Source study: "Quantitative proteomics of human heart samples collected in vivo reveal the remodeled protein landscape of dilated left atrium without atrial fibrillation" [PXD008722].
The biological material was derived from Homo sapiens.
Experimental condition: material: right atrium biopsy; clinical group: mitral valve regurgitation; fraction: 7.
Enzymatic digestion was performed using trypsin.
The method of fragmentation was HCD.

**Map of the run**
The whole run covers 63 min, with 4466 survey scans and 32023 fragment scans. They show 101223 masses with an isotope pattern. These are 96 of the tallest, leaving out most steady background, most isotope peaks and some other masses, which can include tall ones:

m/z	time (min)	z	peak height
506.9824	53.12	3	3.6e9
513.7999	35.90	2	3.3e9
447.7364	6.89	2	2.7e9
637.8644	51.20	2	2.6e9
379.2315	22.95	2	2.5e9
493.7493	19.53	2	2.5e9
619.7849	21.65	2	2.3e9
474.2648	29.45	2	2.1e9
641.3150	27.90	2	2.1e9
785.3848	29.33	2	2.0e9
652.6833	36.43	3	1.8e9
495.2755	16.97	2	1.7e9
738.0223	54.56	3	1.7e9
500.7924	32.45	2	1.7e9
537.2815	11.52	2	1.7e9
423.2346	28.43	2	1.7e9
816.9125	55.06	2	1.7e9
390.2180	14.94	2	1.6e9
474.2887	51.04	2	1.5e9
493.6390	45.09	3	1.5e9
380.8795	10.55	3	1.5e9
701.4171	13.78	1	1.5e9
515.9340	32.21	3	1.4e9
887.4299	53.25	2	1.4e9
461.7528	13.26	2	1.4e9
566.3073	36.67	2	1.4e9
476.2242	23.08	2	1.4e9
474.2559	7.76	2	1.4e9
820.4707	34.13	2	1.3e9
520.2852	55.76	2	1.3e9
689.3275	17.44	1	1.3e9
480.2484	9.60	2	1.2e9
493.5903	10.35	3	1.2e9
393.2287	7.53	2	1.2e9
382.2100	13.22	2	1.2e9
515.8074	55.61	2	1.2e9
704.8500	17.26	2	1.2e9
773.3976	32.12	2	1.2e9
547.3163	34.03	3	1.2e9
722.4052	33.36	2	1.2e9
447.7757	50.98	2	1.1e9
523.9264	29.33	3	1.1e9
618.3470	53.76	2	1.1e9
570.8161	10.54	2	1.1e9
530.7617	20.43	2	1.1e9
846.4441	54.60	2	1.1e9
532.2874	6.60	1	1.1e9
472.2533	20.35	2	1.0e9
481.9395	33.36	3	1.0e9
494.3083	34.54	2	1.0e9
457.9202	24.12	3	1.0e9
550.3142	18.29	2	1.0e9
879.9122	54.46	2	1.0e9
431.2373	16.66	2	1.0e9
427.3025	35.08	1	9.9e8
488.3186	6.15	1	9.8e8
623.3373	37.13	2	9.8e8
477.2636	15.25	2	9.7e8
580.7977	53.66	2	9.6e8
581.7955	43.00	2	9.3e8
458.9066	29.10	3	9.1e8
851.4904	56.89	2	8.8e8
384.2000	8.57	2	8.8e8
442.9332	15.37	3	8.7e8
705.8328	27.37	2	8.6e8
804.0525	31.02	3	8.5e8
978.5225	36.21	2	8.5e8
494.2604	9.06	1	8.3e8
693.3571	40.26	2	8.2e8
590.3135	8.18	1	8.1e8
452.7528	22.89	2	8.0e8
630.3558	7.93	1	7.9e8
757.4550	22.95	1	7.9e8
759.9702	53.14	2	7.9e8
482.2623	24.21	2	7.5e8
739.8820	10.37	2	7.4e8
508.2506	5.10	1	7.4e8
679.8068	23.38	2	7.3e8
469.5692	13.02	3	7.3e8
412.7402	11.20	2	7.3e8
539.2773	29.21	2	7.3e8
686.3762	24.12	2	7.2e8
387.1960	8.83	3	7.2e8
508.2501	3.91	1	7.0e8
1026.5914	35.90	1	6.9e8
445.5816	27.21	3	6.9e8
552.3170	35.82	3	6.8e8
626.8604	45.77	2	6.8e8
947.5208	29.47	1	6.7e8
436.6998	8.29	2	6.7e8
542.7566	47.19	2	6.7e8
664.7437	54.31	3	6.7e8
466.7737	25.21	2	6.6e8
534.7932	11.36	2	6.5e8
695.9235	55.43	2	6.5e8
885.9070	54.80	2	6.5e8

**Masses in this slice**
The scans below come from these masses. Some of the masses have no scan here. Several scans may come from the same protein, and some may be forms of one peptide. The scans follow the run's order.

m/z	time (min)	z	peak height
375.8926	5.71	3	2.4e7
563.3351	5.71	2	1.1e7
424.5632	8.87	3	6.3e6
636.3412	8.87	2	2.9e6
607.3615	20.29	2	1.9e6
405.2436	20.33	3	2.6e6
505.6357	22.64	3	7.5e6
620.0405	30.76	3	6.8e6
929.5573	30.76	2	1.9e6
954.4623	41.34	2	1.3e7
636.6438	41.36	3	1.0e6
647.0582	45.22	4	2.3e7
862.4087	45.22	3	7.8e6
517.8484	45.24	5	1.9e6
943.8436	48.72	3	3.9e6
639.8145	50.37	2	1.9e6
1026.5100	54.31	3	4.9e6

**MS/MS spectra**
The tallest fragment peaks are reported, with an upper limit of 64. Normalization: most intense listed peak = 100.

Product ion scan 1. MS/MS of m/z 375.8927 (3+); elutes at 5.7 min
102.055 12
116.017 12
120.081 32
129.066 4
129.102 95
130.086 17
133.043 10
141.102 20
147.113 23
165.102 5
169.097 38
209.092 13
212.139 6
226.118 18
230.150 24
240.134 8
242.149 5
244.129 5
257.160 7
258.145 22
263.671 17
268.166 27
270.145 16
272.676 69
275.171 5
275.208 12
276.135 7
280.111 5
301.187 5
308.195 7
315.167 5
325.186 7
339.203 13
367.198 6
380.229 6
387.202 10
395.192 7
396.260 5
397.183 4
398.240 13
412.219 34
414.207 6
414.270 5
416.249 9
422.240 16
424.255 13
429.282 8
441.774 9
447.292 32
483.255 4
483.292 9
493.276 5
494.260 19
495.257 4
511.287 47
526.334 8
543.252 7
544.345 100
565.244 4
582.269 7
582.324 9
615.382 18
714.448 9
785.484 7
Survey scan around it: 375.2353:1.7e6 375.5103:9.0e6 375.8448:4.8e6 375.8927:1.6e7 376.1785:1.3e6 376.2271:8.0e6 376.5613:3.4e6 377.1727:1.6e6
Annotated peaks: y5 = 544.35, y1-H2O = 129.10, y5²⁺ = 272.68, b5 = 511.29, PA internal = 169.10, b4 = 412.22, y4 = 447.29, PAV internal = 268.17, TK internal = 230.15, y1 = 147.11, PA-CO internal = 141.10, b5-NH3 = 494.26, b2-H2O = 226.12, y6 = 615.38, y1-NH3 = 130.09, y5-H2O²⁺ = 263.67, PAT internal = 270.15, PATK internal = 398.24, PAVA internal = 339.20, y2 = 275.21, b6 = 582.32, y7 = 714.45, y9²⁺ = 441.77, a5 = 483.29, y4-H2O = 429.28, APA internal = 240.13, y5-H2O = 526.33, y8 = 785.48, b4-NH3 = 395.19, y6²⁺ = 308.20, TK-H2O internal = 212.14, b8-NH3²⁺ = 367.20, b2 = 244.13, AVA internal = 242.15, ATK internal = 301.19, KPAV internal = 396.26, b5-H2O = 493.28
Leading candidate: DKPAVAPATKK (prob. 99%)

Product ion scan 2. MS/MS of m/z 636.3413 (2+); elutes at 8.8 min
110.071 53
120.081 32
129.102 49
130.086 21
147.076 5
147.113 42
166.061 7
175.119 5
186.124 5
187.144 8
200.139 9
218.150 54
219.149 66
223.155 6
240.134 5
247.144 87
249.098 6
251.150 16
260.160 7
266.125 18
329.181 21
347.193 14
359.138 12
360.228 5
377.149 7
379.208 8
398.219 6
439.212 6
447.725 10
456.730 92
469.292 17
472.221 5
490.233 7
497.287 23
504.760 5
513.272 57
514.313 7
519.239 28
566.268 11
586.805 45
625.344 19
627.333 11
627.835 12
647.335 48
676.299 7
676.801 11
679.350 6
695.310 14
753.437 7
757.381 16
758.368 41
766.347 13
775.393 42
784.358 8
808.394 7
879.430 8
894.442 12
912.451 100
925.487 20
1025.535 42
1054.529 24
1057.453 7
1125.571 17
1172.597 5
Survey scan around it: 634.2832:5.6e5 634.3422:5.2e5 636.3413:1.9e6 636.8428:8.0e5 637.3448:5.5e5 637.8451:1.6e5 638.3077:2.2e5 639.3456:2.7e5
Annotated peaks: y8 = 912.45, y8²⁺ = 456.73, b2 = 247.14, a2 = 219.15, y9²⁺ = 513.27, y2 = 218.15, immonium H = 110.07, y1-H2O = 129.10, y6 = 647.34, y10²⁺ = 586.81, y7 = 775.39, y9 = 1025.54, y1 = 147.11, y7-NH3 = 758.37, immonium F = 120.08, y5 = 519.24, b9 = 1054.53, b4 = 497.29, y3-H2O = 329.18, y1-NH3 = 130.09, b8 = 925.49, b5 = 625.34, HQ internal = 266.13, b10 = 1125.57, a4 = 469.29, IH internal = 251.15, y7-H2O = 757.38, y3 = 347.19, parent-H2O²⁺ isotope = 627.84, y8-H2O = 894.44, parent-H2O²⁺ = 627.33, y8-H2O²⁺ = 447.73, y2-H2O = 200.14, IHQ internal = 379.21, b6 = 753.44, IH-CO internal = 223.16, FIH internal = 398.22, KG internal = 186.12, y10 = 1172.60, b3 = 360.23, y9-NH3²⁺ = 504.76
Leading candidate: VFIHQKGDEAK (prob. 99%)

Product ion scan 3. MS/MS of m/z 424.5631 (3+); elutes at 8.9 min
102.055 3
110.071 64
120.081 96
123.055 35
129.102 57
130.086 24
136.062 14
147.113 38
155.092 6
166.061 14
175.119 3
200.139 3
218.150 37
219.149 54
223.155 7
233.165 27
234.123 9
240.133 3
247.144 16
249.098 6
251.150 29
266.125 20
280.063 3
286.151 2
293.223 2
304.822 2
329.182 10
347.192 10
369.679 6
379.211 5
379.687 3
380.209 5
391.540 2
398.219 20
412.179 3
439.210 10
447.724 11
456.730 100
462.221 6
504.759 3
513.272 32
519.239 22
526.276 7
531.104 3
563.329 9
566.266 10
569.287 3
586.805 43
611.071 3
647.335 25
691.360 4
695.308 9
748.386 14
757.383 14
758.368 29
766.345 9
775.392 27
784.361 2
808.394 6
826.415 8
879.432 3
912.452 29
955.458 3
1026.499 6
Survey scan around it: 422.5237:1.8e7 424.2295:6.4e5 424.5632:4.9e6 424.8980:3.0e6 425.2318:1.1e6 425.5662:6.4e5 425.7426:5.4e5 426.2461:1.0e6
Same neutral mass as scan 2, at another charge and at about the same time. The peaks in common include that scan's y3, y5, y6, y7, y8, y8²⁺, y9²⁺ and y10²⁺.
Annotated peaks: y8²⁺ = 456.73, immonium F = 120.08, immonium H = 110.07, y1-H2O = 129.10, a2 = 219.15, y10²⁺ = 586.81, y1 = 147.11, y2 = 218.15, y9²⁺ = 513.27, y8 = 912.45, y7-NH3 = 758.37, IH internal = 251.15, y7 = 775.39, y6 = 647.34, y1-NH3 = 130.09, y5 = 519.24, FIH internal = 398.22, HQ internal = 266.13, b2 = 247.14, y7-H2O = 757.38, y8-H2O²⁺ = 447.72, y3 = 347.19, y3-H2O = 329.18, IH-CO internal = 223.16, FIHQ internal = 526.28, y4 = 462.22, IHQ internal = 379.21, y7-NH3²⁺ = 379.69, y2-H2O = 200.14, y9-NH3²⁺ = 504.76, immonium E = 102.06, y8³⁺ = 304.82, y10³⁺ = 391.54
Leading candidate: VFIHQKGDEAK (prob. 99%)

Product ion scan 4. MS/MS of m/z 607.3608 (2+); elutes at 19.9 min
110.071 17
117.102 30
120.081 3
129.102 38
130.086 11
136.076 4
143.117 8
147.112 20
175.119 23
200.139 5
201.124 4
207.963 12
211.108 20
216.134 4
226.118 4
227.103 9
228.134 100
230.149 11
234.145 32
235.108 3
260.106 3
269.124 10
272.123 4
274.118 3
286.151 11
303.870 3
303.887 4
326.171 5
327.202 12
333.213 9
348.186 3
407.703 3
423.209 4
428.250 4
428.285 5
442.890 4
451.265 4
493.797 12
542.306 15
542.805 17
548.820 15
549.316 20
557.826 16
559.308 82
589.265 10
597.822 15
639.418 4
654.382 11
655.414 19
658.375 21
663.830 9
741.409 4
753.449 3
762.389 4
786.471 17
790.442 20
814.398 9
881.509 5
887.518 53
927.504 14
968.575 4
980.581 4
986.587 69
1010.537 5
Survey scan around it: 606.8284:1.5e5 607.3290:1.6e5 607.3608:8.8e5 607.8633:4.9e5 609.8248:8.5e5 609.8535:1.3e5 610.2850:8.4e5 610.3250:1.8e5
Annotated peaks: b2 = 228.13, y5 = 559.31, y9 = 986.59, y8 = 887.52, y1-H2O = 129.10, y2 = 234.15, y6 = 658.38, b2-NH3 = 211.11, y10-NH3²⁺ = 549.32, y1 = 147.11, b6 = 655.41, y7 = 786.47, y10²⁺ = 557.83, y10-H2O²⁺ = 548.82, b3 = 327.20, y9²⁺ = 493.80, TK internal = 230.15, y1-NH3 = 130.09, y3 = 333.21, PE internal = 227.10, b8 = 881.51, VTKV internal = 428.29, VPE internal = 326.17, a2 = 200.14, y2-H2O = 216.13, b9 = 980.58, VT internal = 201.12, b4 = 428.25, y9-H2O = 968.58
Leading candidate: VQVTKVPEVSK (prob. 99%)

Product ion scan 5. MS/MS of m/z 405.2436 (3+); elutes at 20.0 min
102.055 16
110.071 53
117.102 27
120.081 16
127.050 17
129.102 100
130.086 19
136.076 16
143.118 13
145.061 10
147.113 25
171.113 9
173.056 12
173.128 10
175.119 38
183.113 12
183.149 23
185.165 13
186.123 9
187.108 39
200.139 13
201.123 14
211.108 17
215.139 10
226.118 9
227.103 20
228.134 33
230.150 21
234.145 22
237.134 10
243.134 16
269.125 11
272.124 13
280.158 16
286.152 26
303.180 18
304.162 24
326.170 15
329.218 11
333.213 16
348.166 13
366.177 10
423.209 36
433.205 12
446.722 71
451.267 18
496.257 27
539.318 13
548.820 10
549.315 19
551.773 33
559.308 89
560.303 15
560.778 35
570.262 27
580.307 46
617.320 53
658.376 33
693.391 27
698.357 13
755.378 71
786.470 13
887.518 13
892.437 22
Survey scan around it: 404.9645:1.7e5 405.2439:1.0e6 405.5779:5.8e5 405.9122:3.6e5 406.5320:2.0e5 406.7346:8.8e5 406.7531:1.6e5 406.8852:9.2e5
Same neutral mass as scan 4, at another charge and at about the same time. Shared peaks include scan 4's b2, y1, y2, y3, y5, y6, y7 and y8.
Annotated peaks: y1-H2O = 129.10, y5 = 559.31, b2 = 228.13, y6 = 658.38, y1 = 147.11, y2 = 234.15, y10-NH3²⁺ = 549.32, y1-NH3 = 130.09, b2-NH3 = 211.11, y5²⁺ = 280.16, y3 = 333.21, immonium E = 102.06, VPE internal = 326.17, b5-NH3 = 539.32, y8 = 887.52, y7 = 786.47, a2 = 200.14, VTK internal = 329.22, y10-H2O²⁺ = 548.82
Leading candidate: VQVTKVPEVSK (prob. 99%)

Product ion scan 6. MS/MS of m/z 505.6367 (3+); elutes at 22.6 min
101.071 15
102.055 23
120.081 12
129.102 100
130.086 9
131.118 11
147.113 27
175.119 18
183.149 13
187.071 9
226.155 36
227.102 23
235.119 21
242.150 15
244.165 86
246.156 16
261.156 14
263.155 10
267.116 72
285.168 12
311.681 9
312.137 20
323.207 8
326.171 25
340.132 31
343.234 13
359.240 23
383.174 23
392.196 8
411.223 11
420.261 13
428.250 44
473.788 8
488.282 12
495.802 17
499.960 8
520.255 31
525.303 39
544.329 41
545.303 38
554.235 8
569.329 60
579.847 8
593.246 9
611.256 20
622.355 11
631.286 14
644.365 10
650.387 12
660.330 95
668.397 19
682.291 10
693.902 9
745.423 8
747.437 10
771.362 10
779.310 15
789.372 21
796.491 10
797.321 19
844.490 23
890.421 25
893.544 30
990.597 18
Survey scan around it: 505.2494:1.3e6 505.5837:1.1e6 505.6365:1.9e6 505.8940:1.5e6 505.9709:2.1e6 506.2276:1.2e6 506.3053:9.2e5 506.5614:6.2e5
Annotated peaks: y1-H2O = 129.10, y2 = 244.17, y5 = 569.33, b5 = 525.30, y2-H2O = 226.16, y8 = 893.54, y1 = 147.11, VEP internal = 326.17, immonium E = 102.06, y6 = 668.40, y9 = 990.60, y9²⁺ = 495.80, y3 = 343.23, y5²⁺ = 285.17, y6-H2O = 650.39, b6 = 622.36, y7 = 796.49, y12²⁺ = 644.37, b5²⁺ = 263.16, b6²⁺ = 311.68, y13²⁺ = 693.90, y1-NH3 = 130.09, parent-NH3³⁺ = 499.96, PPK internal = 323.21, y11²⁺ = 579.85, b9²⁺ = 473.79
Leading candidate: KVEPAPPKVPEVPK (prob. 70%)

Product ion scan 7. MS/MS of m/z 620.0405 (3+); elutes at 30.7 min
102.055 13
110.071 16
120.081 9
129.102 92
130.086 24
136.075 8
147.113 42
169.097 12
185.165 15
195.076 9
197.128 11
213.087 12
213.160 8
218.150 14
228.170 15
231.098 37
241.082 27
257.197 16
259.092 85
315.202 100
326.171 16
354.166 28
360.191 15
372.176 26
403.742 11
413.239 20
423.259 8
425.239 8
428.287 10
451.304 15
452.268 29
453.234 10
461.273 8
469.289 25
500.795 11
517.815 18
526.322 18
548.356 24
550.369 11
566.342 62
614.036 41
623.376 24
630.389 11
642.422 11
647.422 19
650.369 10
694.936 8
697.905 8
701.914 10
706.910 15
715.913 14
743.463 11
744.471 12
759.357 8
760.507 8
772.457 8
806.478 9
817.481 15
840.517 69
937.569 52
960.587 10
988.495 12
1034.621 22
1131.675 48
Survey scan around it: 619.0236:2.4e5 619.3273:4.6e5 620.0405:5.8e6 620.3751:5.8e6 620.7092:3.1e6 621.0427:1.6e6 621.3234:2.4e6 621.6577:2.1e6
Annotated peaks: y3 = 315.20, y1-H2O = 129.10, b2 = 259.09, y8 = 840.52, y11²⁺ = 566.34, y9 = 937.57, y11 = 1131.68, y1 = 147.11, parent-H2O³⁺ = 614.04, a2 = 231.10, b8-H2O²⁺ = 452.27, b3-H2O = 354.17, b2-H2O = 241.08, b3 = 372.18, y9²⁺ = 469.29, PPTTLI internal = 623.38, y1-NH3 = 130.09, y10 = 1034.62, PTTL internal = 413.24, PTTLI internal = 526.32, y10²⁺ = 517.82, KK internal = 257.20, b13-H2O²⁺ = 706.91, KKPP internal = 451.30, VK internal = 228.17, IV-CO internal = 185.17, b13²⁺ = 715.91, y2 = 218.15, a1 = 102.06, PA internal = 169.10, y7 = 743.46, b7-H2O²⁺ = 403.74, y12²⁺ = 630.39, y6 = 642.42, b9-H2O²⁺ = 500.80, b12-H2O²⁺ = 650.37, b4-H2O = 453.23, y4 = 428.29, b7-H2O = 806.48, b14²⁺ = 772.46, IV internal = 213.16, b8²⁺ = 461.27
Leading candidate: EEIVKKPPPPTTLIPAK (prob. 99%)

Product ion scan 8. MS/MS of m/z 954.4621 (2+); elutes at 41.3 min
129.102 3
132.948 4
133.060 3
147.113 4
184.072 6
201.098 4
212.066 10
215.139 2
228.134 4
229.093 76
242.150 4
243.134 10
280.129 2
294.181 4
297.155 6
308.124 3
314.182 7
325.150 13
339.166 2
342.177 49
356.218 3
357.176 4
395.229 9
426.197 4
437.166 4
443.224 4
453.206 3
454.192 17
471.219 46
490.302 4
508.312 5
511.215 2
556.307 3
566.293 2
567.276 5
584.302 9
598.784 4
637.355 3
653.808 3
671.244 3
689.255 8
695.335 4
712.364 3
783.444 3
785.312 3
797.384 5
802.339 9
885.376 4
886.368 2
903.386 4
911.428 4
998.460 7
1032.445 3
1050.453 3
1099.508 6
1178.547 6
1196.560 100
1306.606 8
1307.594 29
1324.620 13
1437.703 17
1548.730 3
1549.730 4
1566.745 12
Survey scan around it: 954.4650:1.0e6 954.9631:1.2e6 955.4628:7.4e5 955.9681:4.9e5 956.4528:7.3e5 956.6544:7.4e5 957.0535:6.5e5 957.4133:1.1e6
Annotated peaks: y10 = 1196.56, b2 = 229.09, b3 = 342.18, b4 = 471.22, y11-NH3 = 1307.59, b4-NH3 = 454.19, y12 = 1437.70, b3-NH3 = 325.15, y11 = 1324.62, y13 = 1566.75, b2-NH3 = 212.07, IE internal = 243.13, y3 = 395.23, b5 = 584.30, y11-H2O = 1306.61, PTSNC(+57.02)E internal = 689.26, y8 = 998.46, a3 = 314.18, y10-H2O = 1178.55, y9 = 1099.51, y4 = 508.31, y6 = 797.38, b5-NH3 = 567.28, y1 = 147.11, NIE internal = 357.18, y7 = 911.43, y2 = 294.18, NI internal = 228.13, y4-H2O = 490.30, a4 = 443.22, b6-NH3 = 695.34, y13-NH3 = 1549.73, a2 = 201.10, y10²⁺ = 598.78, IQ internal = 242.15, y1-H2O = 129.10, IEI internal = 356.22, y5 = 637.36, y13-H2O = 1548.73, b4-H2O = 453.21, a5 = 556.31, y11-H2O²⁺ = 653.81, b6 = 712.36, IT internal = 215.14, NIE-H2O internal = 339.17, b5-H2O = 566.29
Leading candidate: NNIEIQPTSNC(+57.02)EITFK (prob. 99%)

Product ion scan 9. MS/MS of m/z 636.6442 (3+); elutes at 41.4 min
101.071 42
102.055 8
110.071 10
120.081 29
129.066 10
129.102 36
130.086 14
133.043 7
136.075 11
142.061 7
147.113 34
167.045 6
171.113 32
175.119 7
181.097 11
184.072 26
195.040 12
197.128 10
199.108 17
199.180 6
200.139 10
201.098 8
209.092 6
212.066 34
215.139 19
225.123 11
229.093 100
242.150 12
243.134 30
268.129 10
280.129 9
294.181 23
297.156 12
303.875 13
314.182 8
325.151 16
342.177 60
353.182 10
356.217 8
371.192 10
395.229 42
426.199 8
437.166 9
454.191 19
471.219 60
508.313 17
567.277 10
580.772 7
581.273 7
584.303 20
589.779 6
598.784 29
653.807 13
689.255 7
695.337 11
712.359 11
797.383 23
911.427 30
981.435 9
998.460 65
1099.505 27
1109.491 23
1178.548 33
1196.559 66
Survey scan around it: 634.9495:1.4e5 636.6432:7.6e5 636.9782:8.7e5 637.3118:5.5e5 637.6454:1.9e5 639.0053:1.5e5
The same neutral mass as scan 8, in a different charge state and at about the same time. Recurring here: scan 8's y3, y4, y6, y7, y8, y9, y10 and y10²⁺.
Annotated peaks: b2 = 229.09, y10 = 1196.56, y8 = 998.46, b4 = 471.22, b3 = 342.18, y3 = 395.23, immonium Q = 101.07, y1-H2O = 129.10, y1 = 147.11, b2-NH3 = 212.07, y10-H2O = 1178.55, PT-CO internal = 171.11, IE internal = 243.13, y7 = 911.43, immonium F = 120.08, y10²⁺ = 598.78, y9 = 1099.51, y2 = 294.18, y6 = 797.38, b5 = 584.30, b4-NH3 = 454.19, IT internal = 215.14, PT internal = 199.11, y4 = 508.31, b3-NH3 = 325.15, y1-NH3 = 130.09, y11-H2O²⁺ = 653.81, IQ internal = 242.15, PT-H2O internal = 181.10, b6 = 712.36, IE-H2O internal = 225.12, b6-NH3 = 695.34, b5-NH3 = 567.28, IT-H2O internal = 197.13, EIQ-H2O internal = 353.18, EIQ internal = 371.19, y8-NH3 = 981.44, immonium E = 102.06, a3 = 314.18, a2 = 201.10, IEI internal = 356.22, PTSNC(+57.02)E internal = 689.26, immonium C(cam) = 133.04, y10-H2O²⁺ = 589.78
Leading candidate: NNIEIQPTSNC(+57.02)EITFK (prob. 99%)

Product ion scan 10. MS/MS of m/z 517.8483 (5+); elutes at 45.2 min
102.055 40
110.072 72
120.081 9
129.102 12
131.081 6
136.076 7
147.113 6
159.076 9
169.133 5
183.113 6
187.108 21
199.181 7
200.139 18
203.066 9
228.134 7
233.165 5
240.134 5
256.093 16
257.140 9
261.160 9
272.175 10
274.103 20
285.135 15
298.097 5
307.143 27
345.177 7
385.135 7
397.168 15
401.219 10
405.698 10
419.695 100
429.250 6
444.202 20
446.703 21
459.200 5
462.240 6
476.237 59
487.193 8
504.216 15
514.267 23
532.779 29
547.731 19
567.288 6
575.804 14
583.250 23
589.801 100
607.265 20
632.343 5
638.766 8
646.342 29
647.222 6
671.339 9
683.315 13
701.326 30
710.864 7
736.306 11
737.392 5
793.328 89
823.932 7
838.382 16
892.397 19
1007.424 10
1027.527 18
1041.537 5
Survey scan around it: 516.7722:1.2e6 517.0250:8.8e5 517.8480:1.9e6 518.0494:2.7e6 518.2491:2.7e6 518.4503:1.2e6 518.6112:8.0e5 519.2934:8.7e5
Annotated peaks: b7²⁺ = 419.70, b10²⁺ = 589.80, y6 = 793.33, immonium H = 110.07, b8²⁺ = 476.24, immonium E = 102.06, b6 = 701.33, b11²⁺ = 646.34, b9²⁺ = 532.78, y2 = 307.14, y10²⁺ = 583.25, y7²⁺ = 446.70, y4 = 607.27, ASD internal = 274.10, y3 = 444.20, y9²⁺ = 547.73, y7 = 892.40, LN-CO internal = 200.14, b7 = 838.38, ASD-H2O internal = 256.09, y6²⁺ = 397.17, y8²⁺ = 504.22, b2 = 285.14, b6-H2O = 683.32, y1-H2O = 129.10, y5 = 736.31, y8 = 1007.42, a2 = 257.14, immonium F = 120.08, SD internal = 203.07, AS internal = 159.08, GEYH internal = 487.19, y11-H2O²⁺ = 638.77, LN internal = 228.13, immonium Y = 136.08, b12²⁺ = 710.86, AS-CO internal = 131.08, y1 = 147.11, HC(+57.02) internal = 298.10
Leading candidate: HFDTSLHILNLEASDVGEYHC(+57.02)K (prob. 99%)

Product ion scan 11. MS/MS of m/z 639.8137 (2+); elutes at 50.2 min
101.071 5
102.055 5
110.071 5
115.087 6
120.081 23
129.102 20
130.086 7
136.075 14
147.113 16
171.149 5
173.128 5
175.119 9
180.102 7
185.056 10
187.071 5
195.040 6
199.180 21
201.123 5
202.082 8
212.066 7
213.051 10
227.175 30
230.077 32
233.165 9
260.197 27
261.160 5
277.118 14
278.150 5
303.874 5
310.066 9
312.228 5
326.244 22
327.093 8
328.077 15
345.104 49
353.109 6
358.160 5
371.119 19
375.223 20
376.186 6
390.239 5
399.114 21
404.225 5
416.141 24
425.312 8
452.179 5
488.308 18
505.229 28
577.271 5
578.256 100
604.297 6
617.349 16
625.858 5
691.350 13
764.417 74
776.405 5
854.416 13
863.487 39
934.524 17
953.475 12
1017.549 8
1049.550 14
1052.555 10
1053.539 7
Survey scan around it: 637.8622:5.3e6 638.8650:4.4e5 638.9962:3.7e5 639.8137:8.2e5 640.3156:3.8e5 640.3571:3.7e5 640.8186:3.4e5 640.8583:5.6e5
Annotated peaks: y6 = 764.42, b3 = 345.10, y7 = 863.49, b2 = 230.08, FEID internal = 505.23, y2 = 260.20, b4 = 416.14, immonium F = 120.08, b4-NH3 = 399.11, y3 = 375.22, y1-H2O = 129.10, y4 = 488.31, y8 = 934.52, y1 = 147.11, y5 = 617.35, b3-NH3 = 328.08, FE internal = 277.12, y9 = 1049.55, b2-NH3 = 213.05, a2 = 202.08, b3-H2O = 327.09, b2-H2O = 212.07, y1-NH3 = 130.09, VFE internal = 376.19, DA internal = 187.07, immonium E = 102.06, EID internal = 358.16
Leading candidate: DNDAVFEIDIK (prob. 99%)

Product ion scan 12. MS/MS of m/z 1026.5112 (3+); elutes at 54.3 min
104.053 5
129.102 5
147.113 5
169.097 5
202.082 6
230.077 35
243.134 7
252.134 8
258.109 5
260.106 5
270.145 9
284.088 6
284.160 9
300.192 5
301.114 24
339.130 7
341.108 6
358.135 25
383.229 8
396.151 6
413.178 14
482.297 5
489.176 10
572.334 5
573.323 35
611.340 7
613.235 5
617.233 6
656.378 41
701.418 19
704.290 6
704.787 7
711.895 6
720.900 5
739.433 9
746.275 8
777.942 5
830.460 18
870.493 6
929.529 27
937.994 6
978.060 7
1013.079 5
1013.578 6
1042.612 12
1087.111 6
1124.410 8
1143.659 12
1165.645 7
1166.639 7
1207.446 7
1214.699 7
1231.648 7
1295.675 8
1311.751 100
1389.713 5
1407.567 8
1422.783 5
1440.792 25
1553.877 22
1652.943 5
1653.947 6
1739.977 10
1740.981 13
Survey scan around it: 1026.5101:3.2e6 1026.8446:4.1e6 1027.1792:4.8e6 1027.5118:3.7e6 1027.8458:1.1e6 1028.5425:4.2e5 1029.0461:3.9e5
Annotated peaks: y12 = 1311.75, y12²⁺ = 656.38, y5 = 573.32, b2 = 230.08, y8 = 929.53, b4 = 358.14, y13 = 1440.79, b3 = 301.11, y14 = 1553.88, y6 = 701.42, y7 = 830.46, y16 isotope = 1740.98, y9 = 1042.61, y10 = 1143.66, b5 = 489.18, y16 = 1739.98, PAT internal = 270.15, PATI internal = 383.23, b7 = 746.28, b13-H2O = 1407.57, b10 = 1124.41, PAT-H2O internal = 252.13, b11-H2O = 1207.45, LE internal = 243.13, PATIVE internal = 611.34, y11 = 1214.70, b4-NH3 = 341.11, y16²⁺ = 870.49, a2 = 202.08, y19²⁺ isotope = 1013.58, y13-H2O²⁺ = 711.90, b6 = 617.23, y15 isotope = 1653.95, b3-NH3 = 284.09, y13²⁺ = 720.90, QE internal = 258.11, y15 = 1652.94, y1 = 147.11, MQ internal = 260.11, PATIV internal = 482.30, y13-H2O = 1422.78, PA internal = 169.10, LSV internal = 300.19, immonium M = 104.05, y1-H2O = 129.10, y19²⁺ = 1013.08, y10²⁺ = 572.33
Leading candidate: NDAGMQEC(+57.02)FATLSVLEPATIVEKPESIK (prob. 99%)

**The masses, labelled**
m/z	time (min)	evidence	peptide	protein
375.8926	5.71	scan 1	DKPAVAPATKK	TTN
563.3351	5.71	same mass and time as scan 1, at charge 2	DKPAVAPATKK	TTN
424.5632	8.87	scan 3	VFIHQKGDEAK	TTN
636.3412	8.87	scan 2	VFIHQKGDEAK	TTN
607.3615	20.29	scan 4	VQVTKVPEVSK	TTN
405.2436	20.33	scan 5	VQVTKVPEVSK	TTN
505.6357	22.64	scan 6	KVEPAPPKVPEVPK (uncertain)	-
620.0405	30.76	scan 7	EEIVKKPPPPTTLIPAK	TTN
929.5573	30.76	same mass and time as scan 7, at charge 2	EEIVKKPPPPTTLIPAK	TTN
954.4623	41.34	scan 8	NNIEIQPTSNC(+57.02)EITFK	TTN
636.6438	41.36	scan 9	NNIEIQPTSNC(+57.02)EITFK	TTN
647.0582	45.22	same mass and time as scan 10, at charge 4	HFDTSLHILNLEASDVGEYHC(+57.02)K	TTN
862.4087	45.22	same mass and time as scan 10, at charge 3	HFDTSLHILNLEASDVGEYHC(+57.02)K	TTN
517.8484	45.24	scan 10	HFDTSLHILNLEASDVGEYHC(+57.02)K	TTN
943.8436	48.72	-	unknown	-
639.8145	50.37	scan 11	DNDAVFEIDIK	TTN
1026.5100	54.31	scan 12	NDAGMQEC(+57.02)FATLSVLEPATIVEKPESIK	TTN

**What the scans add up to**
- Scans 1, 2, 3, 4, 5, 7, 8, 9, 10, 11 and 12: 8 peptides of Titin (TTN, Q8WZ42). These scans cover residues 7437-7458, 8496-8523, 9213-9228, 9364-9374, 9428-9438, 9597-9607, 9934-9950 and 10128-10138 of its 34350 residues.